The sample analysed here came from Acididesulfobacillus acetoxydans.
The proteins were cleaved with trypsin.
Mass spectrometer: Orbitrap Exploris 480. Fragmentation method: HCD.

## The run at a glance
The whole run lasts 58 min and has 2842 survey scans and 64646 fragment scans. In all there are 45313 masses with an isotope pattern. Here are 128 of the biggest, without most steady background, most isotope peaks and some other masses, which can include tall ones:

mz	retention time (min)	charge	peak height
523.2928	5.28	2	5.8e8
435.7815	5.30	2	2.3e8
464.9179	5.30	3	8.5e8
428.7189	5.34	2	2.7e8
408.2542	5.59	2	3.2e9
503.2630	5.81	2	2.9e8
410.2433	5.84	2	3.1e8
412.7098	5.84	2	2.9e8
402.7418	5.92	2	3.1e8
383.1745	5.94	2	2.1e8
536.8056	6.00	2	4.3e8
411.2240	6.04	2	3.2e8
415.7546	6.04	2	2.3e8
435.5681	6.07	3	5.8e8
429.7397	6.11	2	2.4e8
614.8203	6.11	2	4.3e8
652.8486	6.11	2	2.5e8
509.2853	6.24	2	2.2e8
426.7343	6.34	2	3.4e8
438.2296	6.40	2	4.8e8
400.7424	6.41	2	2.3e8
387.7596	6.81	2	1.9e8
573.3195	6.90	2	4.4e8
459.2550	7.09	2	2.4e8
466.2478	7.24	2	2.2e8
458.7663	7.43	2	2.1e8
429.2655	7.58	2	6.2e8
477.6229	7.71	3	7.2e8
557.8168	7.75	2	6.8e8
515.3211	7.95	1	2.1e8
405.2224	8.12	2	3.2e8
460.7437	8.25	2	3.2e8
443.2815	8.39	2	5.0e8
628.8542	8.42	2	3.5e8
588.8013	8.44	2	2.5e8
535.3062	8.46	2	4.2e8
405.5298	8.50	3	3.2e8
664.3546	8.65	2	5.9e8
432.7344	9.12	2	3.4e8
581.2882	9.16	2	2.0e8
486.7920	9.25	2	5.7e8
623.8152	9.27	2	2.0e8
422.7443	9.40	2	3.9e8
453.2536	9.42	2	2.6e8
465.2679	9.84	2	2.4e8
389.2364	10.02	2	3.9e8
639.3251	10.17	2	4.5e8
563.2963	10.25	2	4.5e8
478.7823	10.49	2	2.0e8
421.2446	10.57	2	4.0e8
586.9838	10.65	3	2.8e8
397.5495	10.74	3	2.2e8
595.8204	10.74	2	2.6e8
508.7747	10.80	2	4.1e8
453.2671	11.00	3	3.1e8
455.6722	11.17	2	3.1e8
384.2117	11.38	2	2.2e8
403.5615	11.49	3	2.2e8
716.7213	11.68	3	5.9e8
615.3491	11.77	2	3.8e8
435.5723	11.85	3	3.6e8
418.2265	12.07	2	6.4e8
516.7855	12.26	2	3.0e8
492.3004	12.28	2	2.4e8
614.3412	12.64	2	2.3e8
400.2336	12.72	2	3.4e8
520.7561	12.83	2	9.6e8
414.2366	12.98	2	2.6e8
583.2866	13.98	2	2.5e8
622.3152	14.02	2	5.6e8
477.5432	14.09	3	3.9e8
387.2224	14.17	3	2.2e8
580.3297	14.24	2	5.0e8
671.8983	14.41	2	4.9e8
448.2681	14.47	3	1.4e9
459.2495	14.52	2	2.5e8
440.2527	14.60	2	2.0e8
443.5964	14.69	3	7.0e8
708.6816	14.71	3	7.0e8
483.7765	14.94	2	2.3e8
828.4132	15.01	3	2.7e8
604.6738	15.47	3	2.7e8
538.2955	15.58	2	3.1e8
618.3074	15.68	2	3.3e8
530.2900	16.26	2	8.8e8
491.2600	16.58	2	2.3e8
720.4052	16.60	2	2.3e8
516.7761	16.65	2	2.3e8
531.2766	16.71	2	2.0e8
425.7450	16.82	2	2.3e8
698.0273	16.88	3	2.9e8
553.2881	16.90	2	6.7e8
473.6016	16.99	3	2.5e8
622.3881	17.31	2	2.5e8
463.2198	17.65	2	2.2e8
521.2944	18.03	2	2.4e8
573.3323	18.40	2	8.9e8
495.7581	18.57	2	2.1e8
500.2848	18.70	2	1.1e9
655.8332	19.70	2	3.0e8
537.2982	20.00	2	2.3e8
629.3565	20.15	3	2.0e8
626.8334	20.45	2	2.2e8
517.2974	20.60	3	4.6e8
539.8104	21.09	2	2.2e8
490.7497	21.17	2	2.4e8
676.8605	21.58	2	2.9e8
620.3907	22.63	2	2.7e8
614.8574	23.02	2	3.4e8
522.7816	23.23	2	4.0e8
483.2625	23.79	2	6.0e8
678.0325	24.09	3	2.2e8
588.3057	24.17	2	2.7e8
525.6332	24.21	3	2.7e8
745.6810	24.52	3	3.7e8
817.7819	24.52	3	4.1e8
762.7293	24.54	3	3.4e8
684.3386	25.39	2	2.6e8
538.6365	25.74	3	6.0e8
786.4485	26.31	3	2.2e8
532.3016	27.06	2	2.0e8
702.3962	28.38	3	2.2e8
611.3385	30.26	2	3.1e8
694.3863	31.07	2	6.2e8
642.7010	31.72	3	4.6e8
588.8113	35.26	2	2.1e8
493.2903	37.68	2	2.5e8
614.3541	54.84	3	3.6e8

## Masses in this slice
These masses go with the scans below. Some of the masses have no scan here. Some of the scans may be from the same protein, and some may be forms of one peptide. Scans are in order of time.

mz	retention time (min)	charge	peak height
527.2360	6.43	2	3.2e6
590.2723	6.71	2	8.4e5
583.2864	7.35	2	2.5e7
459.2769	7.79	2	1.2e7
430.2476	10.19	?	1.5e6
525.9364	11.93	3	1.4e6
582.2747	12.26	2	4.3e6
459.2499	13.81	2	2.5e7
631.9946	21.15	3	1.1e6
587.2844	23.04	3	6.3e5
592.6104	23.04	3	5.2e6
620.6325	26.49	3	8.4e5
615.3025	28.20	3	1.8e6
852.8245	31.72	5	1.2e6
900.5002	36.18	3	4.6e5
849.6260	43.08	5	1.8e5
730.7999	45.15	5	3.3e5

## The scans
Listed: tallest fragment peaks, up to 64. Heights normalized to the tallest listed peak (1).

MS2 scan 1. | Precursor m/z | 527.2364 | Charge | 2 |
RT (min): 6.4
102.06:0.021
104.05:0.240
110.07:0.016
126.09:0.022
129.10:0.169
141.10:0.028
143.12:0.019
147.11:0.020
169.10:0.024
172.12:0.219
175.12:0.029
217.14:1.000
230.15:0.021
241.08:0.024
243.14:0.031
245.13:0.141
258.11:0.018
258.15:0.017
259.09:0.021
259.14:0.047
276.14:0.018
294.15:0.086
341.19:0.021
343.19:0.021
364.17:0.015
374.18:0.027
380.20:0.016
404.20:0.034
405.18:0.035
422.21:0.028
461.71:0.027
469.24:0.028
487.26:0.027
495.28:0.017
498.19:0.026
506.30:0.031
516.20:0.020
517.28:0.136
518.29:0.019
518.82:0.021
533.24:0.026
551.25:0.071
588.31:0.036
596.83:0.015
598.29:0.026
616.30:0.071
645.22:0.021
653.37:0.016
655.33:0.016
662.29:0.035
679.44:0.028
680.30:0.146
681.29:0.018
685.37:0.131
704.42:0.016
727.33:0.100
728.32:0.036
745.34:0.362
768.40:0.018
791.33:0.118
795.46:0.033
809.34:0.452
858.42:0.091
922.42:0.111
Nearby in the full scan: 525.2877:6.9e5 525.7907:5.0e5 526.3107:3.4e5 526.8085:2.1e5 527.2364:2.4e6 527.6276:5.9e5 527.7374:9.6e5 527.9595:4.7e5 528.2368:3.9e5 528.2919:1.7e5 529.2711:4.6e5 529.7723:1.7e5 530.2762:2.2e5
Peaks accounted for: 147.11 y1 +K, 294.15 y2 +M(ox), 422.21 y3 +Q, 551.25 y4 +E, 680.30 y5 +E, 809.34 y6 +E, 922.42 y7 +I, 461.71 y7 2+, 245.13 b2 +MI, 374.18 b3 +E, 129.10 y1-H2O, 230.15 y2-CH4SO, 276.14 y2-H2O, 404.20 y3-H2O, 405.18 y3-NH3, 487.26 y4-CH4SO, 533.24 y4-H2O, 616.30 y5-CH4SO, 662.29 y5-H2O, 745.34 y6-CH4SO, 791.33 y6-H2O, 858.42 y7-CH4SO, 217.14 a2, 241.08 EE-H2O internal, 243.14 IE internal, 258.11 EQ internal, 259.09 EE internal, 102.06 imm(E), 104.05 imm(M)
Assignment: MIEEEQM(ox)K (prob. 99%)
From: Large ribosomal subunit protein bL19 (rplS, A0A8S0W4Z3)

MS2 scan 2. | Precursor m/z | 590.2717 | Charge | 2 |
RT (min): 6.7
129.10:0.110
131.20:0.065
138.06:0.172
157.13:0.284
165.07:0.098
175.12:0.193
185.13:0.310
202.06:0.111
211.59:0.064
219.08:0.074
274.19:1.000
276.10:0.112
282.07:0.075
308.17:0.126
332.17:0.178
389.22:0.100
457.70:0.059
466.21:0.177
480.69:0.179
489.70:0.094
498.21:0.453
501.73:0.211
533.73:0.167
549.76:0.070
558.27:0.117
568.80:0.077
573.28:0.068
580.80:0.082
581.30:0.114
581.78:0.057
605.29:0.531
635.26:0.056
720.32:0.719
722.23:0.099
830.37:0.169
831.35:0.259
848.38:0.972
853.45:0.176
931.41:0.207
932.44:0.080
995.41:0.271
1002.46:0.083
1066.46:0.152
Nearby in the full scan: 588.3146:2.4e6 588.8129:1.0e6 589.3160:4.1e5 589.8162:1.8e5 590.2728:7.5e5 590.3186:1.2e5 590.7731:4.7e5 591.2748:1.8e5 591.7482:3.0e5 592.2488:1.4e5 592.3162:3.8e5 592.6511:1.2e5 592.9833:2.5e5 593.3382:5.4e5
Peaks accounted for: 175.12 y1 +R, 274.19 y2 +V, 389.22 y3 +D, 605.29 y5 +SE, 720.32 y6 +D, 848.38 y7 +Q, 995.41 y8 +M(ox), 498.21 y8 2+, 1066.46 y9 +A, 533.73 y9 2+, 185.13 b2 +LA, 332.17 b3 +M(ox), 830.37 y7-H2O, 831.35 y7-NH3, 931.41 y8-CH4SO, 466.21 y8-CH4SO 2+, 489.70 y8-NH3 2+, 1002.46 y9-CH4SO, 501.73 y9-CH4SO 2+, 157.13 a2, 558.27 parent-CH4SO 2+, 219.08 AM(ox) internal, 276.10 M(ox)Q internal
Assignment: LAM(ox)QDSEDVR (prob. 99%)
From: Aspartokinase (DEACI_0976, A0A8S0X0D5)

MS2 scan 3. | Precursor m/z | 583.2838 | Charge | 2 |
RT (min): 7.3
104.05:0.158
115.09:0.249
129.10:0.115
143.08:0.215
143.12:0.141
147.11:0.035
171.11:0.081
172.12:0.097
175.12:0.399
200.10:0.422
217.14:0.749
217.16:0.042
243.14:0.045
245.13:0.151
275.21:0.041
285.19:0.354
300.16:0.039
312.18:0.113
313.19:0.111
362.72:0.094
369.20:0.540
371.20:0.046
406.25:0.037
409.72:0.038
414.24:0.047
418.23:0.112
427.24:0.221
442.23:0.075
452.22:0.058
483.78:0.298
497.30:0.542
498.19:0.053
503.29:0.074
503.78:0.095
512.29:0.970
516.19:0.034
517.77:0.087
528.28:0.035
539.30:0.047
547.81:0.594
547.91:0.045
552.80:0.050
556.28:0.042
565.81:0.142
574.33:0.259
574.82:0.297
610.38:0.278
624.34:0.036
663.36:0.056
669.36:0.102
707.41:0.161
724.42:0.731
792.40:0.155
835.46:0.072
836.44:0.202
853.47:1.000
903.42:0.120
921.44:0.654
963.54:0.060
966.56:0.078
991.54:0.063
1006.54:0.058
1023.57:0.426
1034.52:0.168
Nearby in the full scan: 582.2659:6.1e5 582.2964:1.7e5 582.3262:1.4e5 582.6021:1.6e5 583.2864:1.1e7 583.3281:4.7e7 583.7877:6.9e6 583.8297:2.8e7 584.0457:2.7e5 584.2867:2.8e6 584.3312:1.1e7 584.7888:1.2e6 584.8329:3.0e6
Relative to scan 1, this peptide measures about 112.09 Da heavier. Recurring here: scan 1's b2 and y1. Shifted by that mass: scan 1's y2 to 406.25 (y3 here), y4 to 663.36 (y5 here), y5 to 792.40 (y6 here), y6 to 921.44 (y7 here), y7 to 1034.52 (y8 here).
Peaks accounted for: 147.11 y1 +K, 275.21 y2 +K, 406.25 y3 +M, 663.36 y5 +EQ, 792.40 y6 +E, 921.44 y7 +E, 1034.52 y8 +I, 517.77 y8 2+, 245.13 b2 +MI, 129.10 y1-H2O, 903.42 y7-H2O, 452.22 y7-H2O 2+, 217.14 a2, 104.05 imm(M)
Assignment: MIEEEQMKK (prob. 99%)
From: Large ribosomal subunit protein bL19 (rplS, A0A8S0W4Z3)
Likely also present: AAGLENLKGHR, 2+, precursor 583.33. Ions: 143.08 b2, 175.12 y1, 200.10 b3, 312.18 y2, 313.19 b4, 369.20 y3, 442.23 b5, 497.30 y4, 556.28 b6, 610.38 y5, 669.36 b7, 724.42 y6, 853.47 y7, 966.56 y8, 991.54 b10, 1023.57 y9

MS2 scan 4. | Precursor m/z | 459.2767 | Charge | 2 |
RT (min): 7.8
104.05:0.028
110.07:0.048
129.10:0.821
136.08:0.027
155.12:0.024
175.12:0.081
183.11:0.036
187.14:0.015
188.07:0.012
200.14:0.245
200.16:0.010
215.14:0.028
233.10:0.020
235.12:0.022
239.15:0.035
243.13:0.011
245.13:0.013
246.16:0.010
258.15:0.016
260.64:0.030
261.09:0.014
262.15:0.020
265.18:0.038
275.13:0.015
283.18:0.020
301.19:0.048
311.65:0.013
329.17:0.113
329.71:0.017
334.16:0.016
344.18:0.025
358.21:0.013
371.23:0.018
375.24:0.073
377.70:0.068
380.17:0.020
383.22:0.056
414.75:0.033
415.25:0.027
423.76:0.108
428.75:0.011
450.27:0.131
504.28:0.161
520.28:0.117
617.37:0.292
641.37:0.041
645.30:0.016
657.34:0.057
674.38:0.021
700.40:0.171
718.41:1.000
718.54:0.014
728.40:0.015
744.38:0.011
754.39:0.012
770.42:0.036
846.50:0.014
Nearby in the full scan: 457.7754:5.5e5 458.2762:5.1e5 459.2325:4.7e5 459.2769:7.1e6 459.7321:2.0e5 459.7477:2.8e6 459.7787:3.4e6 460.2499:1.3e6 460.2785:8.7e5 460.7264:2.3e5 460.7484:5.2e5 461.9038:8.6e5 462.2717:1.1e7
Peaks accounted for: 175.12 y1 +R, 262.15 y2 +S, 375.24 y3 +I, 504.28 y4 +E, 617.37 y5 +L, 718.41 y6 +T, 846.50 y7 +K, 423.76 y7 2+, 200.14 b2 +AK, 301.19 b3 +T, 245.13 y2-NH3, 358.21 y3-NH3, 700.40 y6-H2O, 414.75 y7-H2O 2+, 415.25 y7-NH3 2+, 183.11 b2-NH3, 283.18 b3-H2O, 450.27 parent-H2O 2+, 187.14 TL-CO internal, 215.14 TL internal, 243.13 LE internal, 344.18 TLE internal
Assignment: AKTLEISR (prob. 99%)
From: Beta-lactamase superfamily domain protein (DEACI_2093, A0A8S0XBM9)

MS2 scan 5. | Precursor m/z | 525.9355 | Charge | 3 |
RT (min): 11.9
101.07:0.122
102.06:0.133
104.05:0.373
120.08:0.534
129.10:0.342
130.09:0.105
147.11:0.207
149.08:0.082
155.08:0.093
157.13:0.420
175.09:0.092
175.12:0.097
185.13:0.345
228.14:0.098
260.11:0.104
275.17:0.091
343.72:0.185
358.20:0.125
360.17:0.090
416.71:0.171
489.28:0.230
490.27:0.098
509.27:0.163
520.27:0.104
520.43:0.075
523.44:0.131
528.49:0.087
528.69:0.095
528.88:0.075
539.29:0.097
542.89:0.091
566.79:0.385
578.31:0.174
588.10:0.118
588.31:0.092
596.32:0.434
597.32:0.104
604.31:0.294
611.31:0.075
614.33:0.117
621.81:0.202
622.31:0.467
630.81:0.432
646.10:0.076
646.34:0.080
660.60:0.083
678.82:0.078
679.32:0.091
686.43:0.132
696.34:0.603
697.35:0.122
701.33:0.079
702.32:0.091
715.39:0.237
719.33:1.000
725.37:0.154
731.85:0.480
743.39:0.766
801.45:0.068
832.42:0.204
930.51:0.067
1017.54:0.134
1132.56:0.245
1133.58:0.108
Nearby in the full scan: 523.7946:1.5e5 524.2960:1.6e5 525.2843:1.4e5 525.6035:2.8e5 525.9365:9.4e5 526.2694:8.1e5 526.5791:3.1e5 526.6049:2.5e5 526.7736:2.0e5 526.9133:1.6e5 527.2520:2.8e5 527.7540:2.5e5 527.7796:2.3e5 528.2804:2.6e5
Relative to scan 2, the neutral mass is about 396.26 Da heavier. Recurring here: scan 2's b2. Shifted by that mass, divided by the ion's charge: that scan's y8 2+ to 696.34 (y12 2+ here), y9 2+ to 731.85 (y13 2+ here).
Peaks accounted for: 147.11 y1 +K, 275.17 y2 +Q, 686.43 y6, 343.72 y6 2+, 930.51 y8 +ED, 1017.54 y9 +S, 509.27 y9 2+, 1132.56 y10 +D, 566.79 y10 2+, 630.81 y11 2+ +Q, 696.34 y12 2+ +M, 731.85 y13 2+ +A, 185.13 b2 +LA, 129.10 y1-H2O, 130.09 y1-NH3, 621.81 y11-H2O 2+, 622.31 y11-NH3 2+, 157.13 a2, 101.07 imm(Q), 102.06 imm(E), 104.05 imm(M)
Assignment: LAMQDSEDVRGVQK (prob. 99%)
From: Aspartokinase (DEACI_0976, A0A8S0X0D5)

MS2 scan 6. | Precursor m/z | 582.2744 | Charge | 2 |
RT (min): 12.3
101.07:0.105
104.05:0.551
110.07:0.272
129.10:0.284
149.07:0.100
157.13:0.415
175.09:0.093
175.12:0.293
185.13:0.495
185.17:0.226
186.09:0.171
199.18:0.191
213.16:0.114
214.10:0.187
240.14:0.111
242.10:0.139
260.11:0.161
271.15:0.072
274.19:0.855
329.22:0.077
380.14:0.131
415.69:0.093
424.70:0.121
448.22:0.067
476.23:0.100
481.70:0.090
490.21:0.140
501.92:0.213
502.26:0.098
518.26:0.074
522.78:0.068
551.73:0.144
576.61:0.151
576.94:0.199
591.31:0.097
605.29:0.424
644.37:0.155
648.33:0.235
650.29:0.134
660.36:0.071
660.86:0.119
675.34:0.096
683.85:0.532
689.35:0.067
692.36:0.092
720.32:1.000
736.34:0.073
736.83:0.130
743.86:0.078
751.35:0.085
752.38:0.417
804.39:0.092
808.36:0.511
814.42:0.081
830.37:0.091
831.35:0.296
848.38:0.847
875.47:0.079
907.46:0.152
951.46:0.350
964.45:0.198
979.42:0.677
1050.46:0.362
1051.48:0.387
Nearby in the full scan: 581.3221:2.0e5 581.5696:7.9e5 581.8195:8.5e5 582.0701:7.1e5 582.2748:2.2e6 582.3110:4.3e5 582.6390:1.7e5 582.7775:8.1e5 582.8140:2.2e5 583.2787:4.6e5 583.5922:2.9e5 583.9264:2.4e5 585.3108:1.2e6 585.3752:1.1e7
Relative to scan 2, this peptide measures about 15.99 Da lighter. The peaks in common include that scan's b2, y1, y2, y5, y6 and y7. Moved by the same mass, divided by the ion's charge: that scan's y8 to 979.42, y8 2+ to 490.21, y9 to 1050.46.
Peaks accounted for: 175.12 y1 +R, 274.19 y2 +V, 518.26 y4 +ED, 605.29 y5 +S, 720.32 y6 +D, 848.38 y7 +Q, 424.70 y7 2+, 979.42 y8 +M, 490.21 y8 2+, 1050.46 y9 +A, 185.13 b2 +LA, 830.37 y7-H2O, 831.35 y7-NH3, 415.69 y7-H2O 2+, 481.70 y8-NH3 2+, 157.13 a2, 260.11 MQ internal, 101.07 imm(Q), 104.05 imm(M)
Assignment: LAMQDSEDVR (prob. 99%)
From: Aspartokinase (DEACI_0976, A0A8S0X0D5)
Likely also present: ISGVGTGTDAMR, 2+, precursor 582.79. Ions: 650.29 y6, 751.35 y7, 808.36 y8, 964.45 y10

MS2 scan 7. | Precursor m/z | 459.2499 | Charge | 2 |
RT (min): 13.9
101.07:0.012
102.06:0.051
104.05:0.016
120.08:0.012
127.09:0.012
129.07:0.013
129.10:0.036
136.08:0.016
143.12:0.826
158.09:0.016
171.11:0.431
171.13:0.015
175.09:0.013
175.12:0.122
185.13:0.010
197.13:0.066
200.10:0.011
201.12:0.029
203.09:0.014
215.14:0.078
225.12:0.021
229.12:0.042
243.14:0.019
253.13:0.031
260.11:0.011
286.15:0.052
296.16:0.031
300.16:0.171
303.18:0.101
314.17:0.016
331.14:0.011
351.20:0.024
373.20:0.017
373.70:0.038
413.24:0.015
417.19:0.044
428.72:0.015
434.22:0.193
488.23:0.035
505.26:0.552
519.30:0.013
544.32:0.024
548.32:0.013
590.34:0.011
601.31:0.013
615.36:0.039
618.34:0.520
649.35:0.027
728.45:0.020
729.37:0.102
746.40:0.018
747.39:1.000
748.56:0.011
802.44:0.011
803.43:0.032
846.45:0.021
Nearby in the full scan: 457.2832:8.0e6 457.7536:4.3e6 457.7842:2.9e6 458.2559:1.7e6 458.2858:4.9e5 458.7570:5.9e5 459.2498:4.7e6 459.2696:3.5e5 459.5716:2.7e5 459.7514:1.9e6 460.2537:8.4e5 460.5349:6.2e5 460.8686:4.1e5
Peaks accounted for: 175.12 y1 +R, 303.18 y2 +Q, 434.22 y3 +M, 505.26 y4 +A, 253.13 y4 2+, 618.34 y5 +I, 747.39 y6 +E, 846.45 y7 +V, 171.11 b2 +AV, 300.16 b3 +E, 413.24 b4 +I, 158.09 y1-NH3, 286.15 y2-NH3, 417.19 y3-NH3, 488.23 y4-NH3, 601.31 y5-NH3, 729.37 y6-H2O, 143.12 a2, 175.09 AM-CO internal, 185.13 IA internal, 201.12 VE-CO internal, 203.09 AM internal, 215.14 EI-CO internal, 225.12 EI-H2O internal, 229.12 VE internal, 243.14 EI internal, 260.11 MQ internal, 296.16 EIA-H2O internal, 314.17 EIA internal, 101.07 imm(Q), 102.06 imm(E), 104.05 imm(M)
Assignment: AVEIAMQR (prob. 99%)
From: Aspartokinase (DEACI_0976, A0A8S0X0D5)

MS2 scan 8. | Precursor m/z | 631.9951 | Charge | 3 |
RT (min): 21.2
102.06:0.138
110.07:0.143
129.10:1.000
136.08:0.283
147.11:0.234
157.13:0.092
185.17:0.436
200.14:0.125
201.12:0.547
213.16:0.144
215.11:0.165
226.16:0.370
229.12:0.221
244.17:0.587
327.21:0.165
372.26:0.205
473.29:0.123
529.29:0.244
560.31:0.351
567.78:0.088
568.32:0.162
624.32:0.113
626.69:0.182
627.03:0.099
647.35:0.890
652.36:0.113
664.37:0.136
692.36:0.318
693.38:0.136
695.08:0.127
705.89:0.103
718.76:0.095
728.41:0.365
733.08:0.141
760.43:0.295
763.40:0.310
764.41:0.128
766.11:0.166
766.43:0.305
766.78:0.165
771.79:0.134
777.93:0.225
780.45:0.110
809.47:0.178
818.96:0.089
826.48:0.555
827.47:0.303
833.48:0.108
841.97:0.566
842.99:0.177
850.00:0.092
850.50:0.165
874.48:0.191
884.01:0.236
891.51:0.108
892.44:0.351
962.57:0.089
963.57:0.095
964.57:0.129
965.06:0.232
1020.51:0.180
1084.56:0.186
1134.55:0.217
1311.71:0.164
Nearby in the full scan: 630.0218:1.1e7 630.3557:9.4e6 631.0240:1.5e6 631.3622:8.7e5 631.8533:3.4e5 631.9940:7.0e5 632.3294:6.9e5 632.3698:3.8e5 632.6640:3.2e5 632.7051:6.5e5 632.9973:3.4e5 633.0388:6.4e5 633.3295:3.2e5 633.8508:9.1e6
Peaks accounted for: 473.29 y4, 560.31 y5 +S, 647.35 y6 +S, 760.43 y7 +L, 874.48 y8 +N, 201.12 b3 2+ +RMI, 529.29 b4 +Q, 692.36 b5 +Y, 763.40 b6 +A, 892.44 b7 +E, 1020.51 b8 +Q, 1134.55 b9 +N, 567.78 b9 2+, 624.32 b10 2+ +L, 102.06 imm(E), 136.08 imm(Y)
Assignment: RMIQYAEQNLSSGQRI (prob. 99%)
From: Small, acid-soluble spore proteins, alpha/beta type (DEACI_4024, A0A8S0X1K5)

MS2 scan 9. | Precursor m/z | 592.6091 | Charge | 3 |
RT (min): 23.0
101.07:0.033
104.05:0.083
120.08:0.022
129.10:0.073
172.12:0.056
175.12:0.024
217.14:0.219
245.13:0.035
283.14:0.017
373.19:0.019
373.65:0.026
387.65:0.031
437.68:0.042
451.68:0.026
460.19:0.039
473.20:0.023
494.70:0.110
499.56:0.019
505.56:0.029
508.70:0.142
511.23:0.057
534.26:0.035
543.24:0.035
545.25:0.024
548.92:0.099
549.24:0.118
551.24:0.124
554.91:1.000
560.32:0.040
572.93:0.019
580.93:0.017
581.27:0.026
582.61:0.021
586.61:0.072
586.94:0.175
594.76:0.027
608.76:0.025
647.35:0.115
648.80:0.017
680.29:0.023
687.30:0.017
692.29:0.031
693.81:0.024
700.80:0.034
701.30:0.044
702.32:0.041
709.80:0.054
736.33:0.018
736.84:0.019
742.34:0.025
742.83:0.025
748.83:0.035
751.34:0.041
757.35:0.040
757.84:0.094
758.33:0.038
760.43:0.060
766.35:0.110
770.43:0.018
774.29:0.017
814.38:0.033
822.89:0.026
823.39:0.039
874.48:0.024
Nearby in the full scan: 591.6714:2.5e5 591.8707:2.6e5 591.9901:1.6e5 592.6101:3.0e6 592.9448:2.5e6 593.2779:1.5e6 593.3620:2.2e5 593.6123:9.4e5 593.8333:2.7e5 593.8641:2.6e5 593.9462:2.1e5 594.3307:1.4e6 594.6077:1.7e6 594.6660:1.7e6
Relative to scan 8, this peptide measures about 118.16 Da lighter. The peaks in common include scan 8's y5, y6, y7 and y8. Shifted by that mass: that scan's b7 to 774.29 (b6 here).
Peaks accounted for: 560.32 y5, 647.35 y6 +S, 760.43 y7 +L, 874.48 y8 +N, 702.32 y12 2+, 766.35 y13 2+ +Q, 511.23 y13 3+, 822.89 y14 2+ +I, 245.13 b2 +MI, 373.19 b3 +Q, 774.29 b6 +YAE(ca), 693.81 y12-NH3 2+, 757.35 y13-H2O 2+, 757.84 y13-NH3 2+, 814.38 y14-NH3 2+, 217.14 a2, 586.61 parent-H2O 3+, 586.94 parent-NH3 3+, 101.07 imm(Q), 104.05 imm(M), 823.39 y14 2+ isotope
Assignment: MIQYAEQNLSSGQRI with a calcium ion in place of two protons (+37.947 Da) (unlocalised) (prob. 90%)
From: Small, acid-soluble spore proteins, alpha/beta type (DEACI_4024, A0A8S0X1K5)

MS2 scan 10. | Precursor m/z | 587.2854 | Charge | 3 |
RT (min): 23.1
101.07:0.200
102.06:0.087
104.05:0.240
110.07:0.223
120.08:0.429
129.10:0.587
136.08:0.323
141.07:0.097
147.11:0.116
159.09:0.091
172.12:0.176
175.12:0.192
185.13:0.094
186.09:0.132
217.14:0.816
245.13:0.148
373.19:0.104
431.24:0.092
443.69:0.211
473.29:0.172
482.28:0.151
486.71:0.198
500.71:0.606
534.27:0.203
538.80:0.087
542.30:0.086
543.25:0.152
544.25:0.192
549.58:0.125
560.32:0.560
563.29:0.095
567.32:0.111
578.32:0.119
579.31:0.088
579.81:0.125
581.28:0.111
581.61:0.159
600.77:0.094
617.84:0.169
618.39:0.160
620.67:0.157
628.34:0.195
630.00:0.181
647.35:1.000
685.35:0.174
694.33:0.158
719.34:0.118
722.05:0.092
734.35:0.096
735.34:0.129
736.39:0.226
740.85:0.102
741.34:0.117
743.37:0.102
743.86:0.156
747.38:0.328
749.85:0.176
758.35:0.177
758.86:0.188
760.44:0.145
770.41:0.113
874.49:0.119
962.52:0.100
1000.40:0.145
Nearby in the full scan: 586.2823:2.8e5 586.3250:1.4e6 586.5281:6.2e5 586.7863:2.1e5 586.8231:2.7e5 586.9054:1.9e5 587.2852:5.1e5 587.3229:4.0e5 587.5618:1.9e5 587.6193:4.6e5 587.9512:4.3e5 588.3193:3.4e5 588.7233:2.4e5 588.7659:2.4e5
Against scan 9, this peptide measures about 15.97 Da lighter. Shared peaks include scan 9's b2, b3, y5, y6, y7 and y8. Moved by the same mass, divided by the ion's charge: scan 9's y12 2+ to 694.33, y13 2+ to 758.35.
Peaks accounted for: 473.29 y4, 560.32 y5 +S, 647.35 y6 +S, 760.44 y7 +L, 874.49 y8 +N, 694.33 y12 2+, 758.35 y13 2+ +Q, 245.13 b2 +MI, 373.19 b3 +Q, 1000.40 b8, 542.30 y5-H2O, 749.85 y13-NH3 2+, 217.14 a2, 581.28 parent-H2O 3+, 581.61 parent-NH3 3+, 101.07 imm(Q), 104.05 imm(M), 136.08 imm(Y)
Assignment: MIQYAEQNLSSGQRI and a sodium ion in place of a proton (+21.982 Da), position not fixed by the fragments (prob. 90%)
From: Small, acid-soluble spore proteins, alpha/beta type (DEACI_4024, A0A8S0X1K5)

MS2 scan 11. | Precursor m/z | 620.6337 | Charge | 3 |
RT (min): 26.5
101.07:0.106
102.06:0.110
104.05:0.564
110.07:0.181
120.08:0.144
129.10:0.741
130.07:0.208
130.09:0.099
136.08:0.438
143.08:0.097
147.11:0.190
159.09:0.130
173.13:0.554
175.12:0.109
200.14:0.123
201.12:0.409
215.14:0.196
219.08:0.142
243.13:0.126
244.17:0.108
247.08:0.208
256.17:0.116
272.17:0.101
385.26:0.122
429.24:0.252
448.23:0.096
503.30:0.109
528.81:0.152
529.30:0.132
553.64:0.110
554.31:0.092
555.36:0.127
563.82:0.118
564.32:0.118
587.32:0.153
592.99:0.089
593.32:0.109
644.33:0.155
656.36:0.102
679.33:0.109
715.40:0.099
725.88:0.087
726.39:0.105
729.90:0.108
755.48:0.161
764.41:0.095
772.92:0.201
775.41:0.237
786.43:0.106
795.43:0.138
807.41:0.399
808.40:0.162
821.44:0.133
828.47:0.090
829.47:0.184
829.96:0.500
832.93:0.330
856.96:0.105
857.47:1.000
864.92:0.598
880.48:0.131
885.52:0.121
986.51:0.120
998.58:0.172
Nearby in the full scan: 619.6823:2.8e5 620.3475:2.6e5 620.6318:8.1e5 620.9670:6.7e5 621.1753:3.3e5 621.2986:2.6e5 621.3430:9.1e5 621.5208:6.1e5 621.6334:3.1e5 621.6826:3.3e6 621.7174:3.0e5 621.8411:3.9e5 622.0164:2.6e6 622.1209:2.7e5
Peaks accounted for: 147.11 y1 +K, 808.40 y6, 725.88 y11 2+, 807.41 y12 2+ +Y, 864.92 y13 2+ +D, 247.08 b2 +MD, 679.33 b5 +YIR, 129.10 y1-H2O, 130.09 y1-NH3, 775.41 y12-CH4SO 2+, 832.93 y13-CH4SO 2+, 219.08 a2, 101.07 imm(Q), 102.06 imm(E), 104.05 imm(M), 136.08 imm(Y), 726.39 y11 2+ isotope
Assignment: MDYIRMIEEEQM(ox)KK (prob. 85%)
From: Large ribosomal subunit protein bL19 (rplS, A0A8S0W4Z3)

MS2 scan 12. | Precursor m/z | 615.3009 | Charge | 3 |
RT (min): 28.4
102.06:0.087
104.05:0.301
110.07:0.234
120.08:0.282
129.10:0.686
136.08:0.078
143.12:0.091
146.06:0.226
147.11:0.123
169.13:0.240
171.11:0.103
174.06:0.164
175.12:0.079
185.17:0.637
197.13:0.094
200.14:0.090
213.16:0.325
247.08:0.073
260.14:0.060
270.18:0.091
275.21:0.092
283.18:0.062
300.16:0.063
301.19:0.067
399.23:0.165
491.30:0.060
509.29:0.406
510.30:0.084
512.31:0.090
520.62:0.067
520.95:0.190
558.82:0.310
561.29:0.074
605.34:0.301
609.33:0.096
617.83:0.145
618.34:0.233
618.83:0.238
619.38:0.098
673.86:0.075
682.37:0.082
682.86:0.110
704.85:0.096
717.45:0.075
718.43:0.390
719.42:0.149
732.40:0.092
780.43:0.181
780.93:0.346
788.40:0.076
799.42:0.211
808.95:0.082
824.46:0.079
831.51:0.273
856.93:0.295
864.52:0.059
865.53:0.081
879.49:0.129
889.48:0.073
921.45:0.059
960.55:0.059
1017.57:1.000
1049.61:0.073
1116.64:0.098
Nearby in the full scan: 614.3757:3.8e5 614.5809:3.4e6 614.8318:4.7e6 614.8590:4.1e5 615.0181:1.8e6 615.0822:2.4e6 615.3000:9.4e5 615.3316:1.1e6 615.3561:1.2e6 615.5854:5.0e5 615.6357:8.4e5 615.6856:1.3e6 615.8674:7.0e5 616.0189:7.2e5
Compared with scan 11, this peptide measures about 16.00 Da lighter. Shared peaks include scan 11's b2 and y1. Moved by the same mass, divided by the ion's charge: scan 11's y12 2+ to 799.42, y13 2+ to 856.93.
Peaks accounted for: 147.11 y1 +K, 275.21 y2 +K, 921.45 y7, 799.42 y12 2+, 856.93 y13 2+ +D, 247.08 b2 +MD, 129.10 y1-H2O, 102.06 imm(E), 104.05 imm(M), 136.08 imm(Y)
Assignment: MDYIRMIEEEQMKK (prob. 90%)
From: Large ribosomal subunit protein bL19 (rplS, A0A8S0W4Z3)

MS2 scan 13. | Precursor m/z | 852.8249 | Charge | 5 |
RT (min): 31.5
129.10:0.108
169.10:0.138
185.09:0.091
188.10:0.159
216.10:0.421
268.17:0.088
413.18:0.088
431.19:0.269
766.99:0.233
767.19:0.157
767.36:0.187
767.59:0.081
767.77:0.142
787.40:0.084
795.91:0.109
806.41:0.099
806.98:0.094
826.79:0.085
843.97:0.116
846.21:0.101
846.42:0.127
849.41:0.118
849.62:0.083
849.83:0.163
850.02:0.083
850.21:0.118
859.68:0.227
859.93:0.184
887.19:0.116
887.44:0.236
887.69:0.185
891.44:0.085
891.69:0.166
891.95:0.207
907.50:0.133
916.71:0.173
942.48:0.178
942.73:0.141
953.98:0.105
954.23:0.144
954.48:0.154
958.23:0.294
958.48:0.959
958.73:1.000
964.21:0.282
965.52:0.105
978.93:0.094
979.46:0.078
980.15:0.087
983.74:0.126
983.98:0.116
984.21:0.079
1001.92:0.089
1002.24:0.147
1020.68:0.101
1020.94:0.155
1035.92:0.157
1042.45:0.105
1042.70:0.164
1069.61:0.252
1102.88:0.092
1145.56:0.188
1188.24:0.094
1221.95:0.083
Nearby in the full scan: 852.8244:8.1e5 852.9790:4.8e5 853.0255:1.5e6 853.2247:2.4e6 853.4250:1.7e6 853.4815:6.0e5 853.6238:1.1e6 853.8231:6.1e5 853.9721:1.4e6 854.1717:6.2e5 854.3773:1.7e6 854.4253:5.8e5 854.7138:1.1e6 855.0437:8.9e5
Peaks accounted for: 1102.88 y30 3+, 1145.56 y32 3+ +GA, 1188.24 y33 3+ +Q, 216.10 b2 +NT, 431.19 b4 +NT, 954.48 b10, 958.48 y8-NH3, 413.18 b4-H2O, 188.10 a2, 849.41 parent-NH3 5+, 268.17 PAV internal
Assignment: NTNTPAVQGAGQALDQFKWEIANGM(ox)GVQLGGDRTSRENGR (prob. 60%)
From: Small, acid-soluble spore proteins, alpha/beta type (DEACI_4024, A0A8S0X1K5), if the peptide is right

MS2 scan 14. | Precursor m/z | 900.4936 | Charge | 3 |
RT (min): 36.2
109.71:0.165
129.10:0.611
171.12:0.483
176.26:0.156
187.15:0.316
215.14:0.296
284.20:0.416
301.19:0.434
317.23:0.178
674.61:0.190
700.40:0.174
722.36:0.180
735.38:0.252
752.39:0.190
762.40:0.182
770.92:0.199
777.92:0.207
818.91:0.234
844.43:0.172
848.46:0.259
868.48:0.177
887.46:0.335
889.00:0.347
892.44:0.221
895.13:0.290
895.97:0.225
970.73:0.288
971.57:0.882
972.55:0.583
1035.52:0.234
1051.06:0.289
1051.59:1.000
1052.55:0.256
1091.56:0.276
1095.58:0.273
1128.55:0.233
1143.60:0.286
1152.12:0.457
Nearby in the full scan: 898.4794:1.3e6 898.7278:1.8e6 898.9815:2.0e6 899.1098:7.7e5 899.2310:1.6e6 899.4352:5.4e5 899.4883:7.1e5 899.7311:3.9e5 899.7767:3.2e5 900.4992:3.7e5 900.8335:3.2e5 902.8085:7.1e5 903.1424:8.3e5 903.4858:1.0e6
Peaks accounted for: 301.19 y3 +PGK, 735.38 y7, 848.46 y8 +L, 752.39 y14 2+, 215.14 b2 +TL, 700.40 b6, 971.57 b9 +ASL, 777.92 b14 2+, 129.10 y1-H2O, 1051.59 b10-NH3, 868.48 b16-NH3 2+, 187.15 a2
Assignment: TLEISRASLPQTQEVVVLEFSAPGK (prob. 90%)
From: Beta-lactamase superfamily domain protein (DEACI_2093, A0A8S0XBM9)

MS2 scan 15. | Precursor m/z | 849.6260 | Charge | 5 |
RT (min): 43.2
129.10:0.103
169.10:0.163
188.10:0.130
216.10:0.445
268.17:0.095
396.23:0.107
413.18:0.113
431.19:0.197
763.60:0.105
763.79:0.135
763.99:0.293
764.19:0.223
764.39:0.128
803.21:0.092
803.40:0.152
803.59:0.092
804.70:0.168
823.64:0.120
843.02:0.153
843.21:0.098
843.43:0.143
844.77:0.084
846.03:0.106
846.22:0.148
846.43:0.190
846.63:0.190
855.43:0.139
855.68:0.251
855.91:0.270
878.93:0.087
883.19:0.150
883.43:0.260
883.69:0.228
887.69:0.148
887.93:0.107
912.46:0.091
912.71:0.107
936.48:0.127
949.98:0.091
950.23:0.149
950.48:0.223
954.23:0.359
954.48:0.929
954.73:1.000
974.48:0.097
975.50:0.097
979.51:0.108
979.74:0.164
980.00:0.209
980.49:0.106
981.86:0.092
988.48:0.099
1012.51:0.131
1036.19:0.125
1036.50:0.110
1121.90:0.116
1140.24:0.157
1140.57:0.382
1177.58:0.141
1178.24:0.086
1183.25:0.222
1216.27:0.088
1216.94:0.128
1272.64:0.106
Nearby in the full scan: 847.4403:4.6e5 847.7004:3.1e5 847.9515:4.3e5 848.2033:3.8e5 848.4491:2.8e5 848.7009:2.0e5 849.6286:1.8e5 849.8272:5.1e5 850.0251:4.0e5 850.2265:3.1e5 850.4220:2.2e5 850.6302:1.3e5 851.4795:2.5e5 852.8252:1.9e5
Peaks accounted for: 974.48 y26 3+, 1140.24 y32 3+, 216.10 b2 +NT, 431.19 b4 +NT, 883.43 b9, 954.48 b10 +A, 764.39 y14-NH3 2+, 413.18 b4-H2O, 912.46 b18-H2O 2+, 188.10 a2, 846.03 parent-H2O 5+, 846.22 parent-NH3 5+, 268.17 PAV internal, 396.23 PAVQ internal, 1140.57 y32 3+ isotope
Assignment: NTNTPAVQGAGQALDQFKWEIANGMGVQLGGDRTSRENGR (prob. 60%)
From: Small, acid-soluble spore proteins, alpha/beta type (DEACI_4024, A0A8S0X1K5), if the peptide is right

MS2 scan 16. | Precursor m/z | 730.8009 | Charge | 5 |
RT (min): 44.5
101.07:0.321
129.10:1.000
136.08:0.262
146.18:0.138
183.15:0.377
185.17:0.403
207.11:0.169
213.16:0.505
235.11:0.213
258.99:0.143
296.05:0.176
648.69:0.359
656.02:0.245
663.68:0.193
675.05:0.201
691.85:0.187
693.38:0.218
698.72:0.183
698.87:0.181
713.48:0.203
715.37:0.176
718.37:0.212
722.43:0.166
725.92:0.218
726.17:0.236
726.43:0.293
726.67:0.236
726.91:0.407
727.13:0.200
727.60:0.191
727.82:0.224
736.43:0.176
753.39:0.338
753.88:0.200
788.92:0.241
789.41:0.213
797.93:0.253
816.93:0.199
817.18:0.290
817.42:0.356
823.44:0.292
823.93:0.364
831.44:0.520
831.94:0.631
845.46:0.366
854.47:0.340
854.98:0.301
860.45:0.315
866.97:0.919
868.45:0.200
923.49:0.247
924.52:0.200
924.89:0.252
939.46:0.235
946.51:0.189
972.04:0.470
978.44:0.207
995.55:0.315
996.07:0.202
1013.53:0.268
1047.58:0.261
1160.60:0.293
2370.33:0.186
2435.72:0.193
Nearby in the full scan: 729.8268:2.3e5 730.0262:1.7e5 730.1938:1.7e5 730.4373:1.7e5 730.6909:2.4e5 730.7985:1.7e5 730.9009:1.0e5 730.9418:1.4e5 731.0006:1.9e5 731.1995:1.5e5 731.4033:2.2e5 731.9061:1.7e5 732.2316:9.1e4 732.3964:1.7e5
Peaks accounted for: 753.39 y12 2+, 831.44 y14 2+ +GV, 866.97 y15 2+ +A, 972.04 y17 2+ +PI, 213.16 b2 +VI, 854.47 b7, 797.93 b14 2+, 129.10 y1-H2O, 788.92 b14-H2O 2+, 789.41 b14-NH3 2+, 845.46 b15-H2O 2+, 185.17 a2, 101.07 imm(Q), 136.08 imm(Y), 831.94 y14 2+ isotope
Assignment: VILPMHYKPDEAVTLPIAGVDDFLQHFTQVKK (prob. 90%)
From: Beta-lactamase superfamily domain protein (DEACI_2093, A0A8S0XBM9)

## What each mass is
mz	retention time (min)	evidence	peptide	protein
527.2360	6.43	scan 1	MIEEEQM(ox)K	rplS
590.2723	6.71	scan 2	LAM(ox)QDSEDVR	Aspartokinase (A0A8S0X0D5)
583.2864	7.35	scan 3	MIEEEQMKK	rplS
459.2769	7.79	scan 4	AKTLEISR	Beta-lactamase superfamily domain protein (A0A8S0XBM9)
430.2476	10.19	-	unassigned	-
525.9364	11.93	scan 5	LAMQDSEDVRGVQK	Aspartokinase (A0A8S0X0D5)
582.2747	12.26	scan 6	LAMQDSEDVR	Aspartokinase (A0A8S0X0D5)
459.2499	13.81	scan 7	AVEIAMQR	Aspartokinase (A0A8S0X0D5)
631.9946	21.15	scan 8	RMIQYAEQNLSSGQRI	Small, acid-soluble spore proteins, alpha/beta type (A0A8S0X1K5)
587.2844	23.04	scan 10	MIQYAEQNLSSGQRI, carrying a sodium ion in place of a proton (+21.982 Da) at an undetermined site	Small, acid-soluble spore proteins, alpha/beta type (A0A8S0X1K5)
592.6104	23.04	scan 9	MIQYAEQNLSSGQRI with a calcium ion in place of two protons (+37.947 Da) (unlocalised)	Small, acid-soluble spore proteins, alpha/beta type (A0A8S0X1K5)
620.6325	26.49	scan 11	MDYIRMIEEEQM(ox)KK	rplS
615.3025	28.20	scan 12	MDYIRMIEEEQMKK	rplS
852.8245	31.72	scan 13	NTNTPAVQGAGQALDQFKWEIANGM(ox)GVQLGGDRTSRENGR (uncertain)	Small, acid-soluble spore proteins, alpha/beta type (A0A8S0X1K5), if the peptide is right
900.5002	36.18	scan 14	TLEISRASLPQTQEVVVLEFSAPGK	Beta-lactamase superfamily domain protein (A0A8S0XBM9)
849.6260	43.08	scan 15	NTNTPAVQGAGQALDQFKWEIANGMGVQLGGDRTSRENGR (uncertain)	Small, acid-soluble spore proteins, alpha/beta type (A0A8S0X1K5), if the peptide is right
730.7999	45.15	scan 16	VILPMHYKPDEAVTLPIAGVDDFLQHFTQVKK	Beta-lactamase superfamily domain protein (A0A8S0XBM9)

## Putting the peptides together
- Scans 1, 3, 11 and 12: 3 peptides of Large ribosomal subunit protein bL19 (rplS, A0A8S0W4Z3). These scans cover residues 1-14 of its 113 residues.
- Scans 2, 5, 6 and 7: 3 peptides of Aspartokinase (DEACI_0976, A0A8S0X0D5). These scans cover residues 220-227 and 278-291 of its 408 residues.
- Scans 4, 14 and 16: 3 peptides of Beta-lactamase superfamily domain protein (DEACI_2093, A0A8S0XBM9). These scans cover residues 157-215 of its 215 residues.
- Scans 8, 9 and 10: 2 peptides of Small, acid-soluble spore proteins, alpha/beta type (DEACI_4024, A0A8S0X1K5). These scans cover residues 53-68 of its 68 residues. Scans 13 and 15 may belong here too.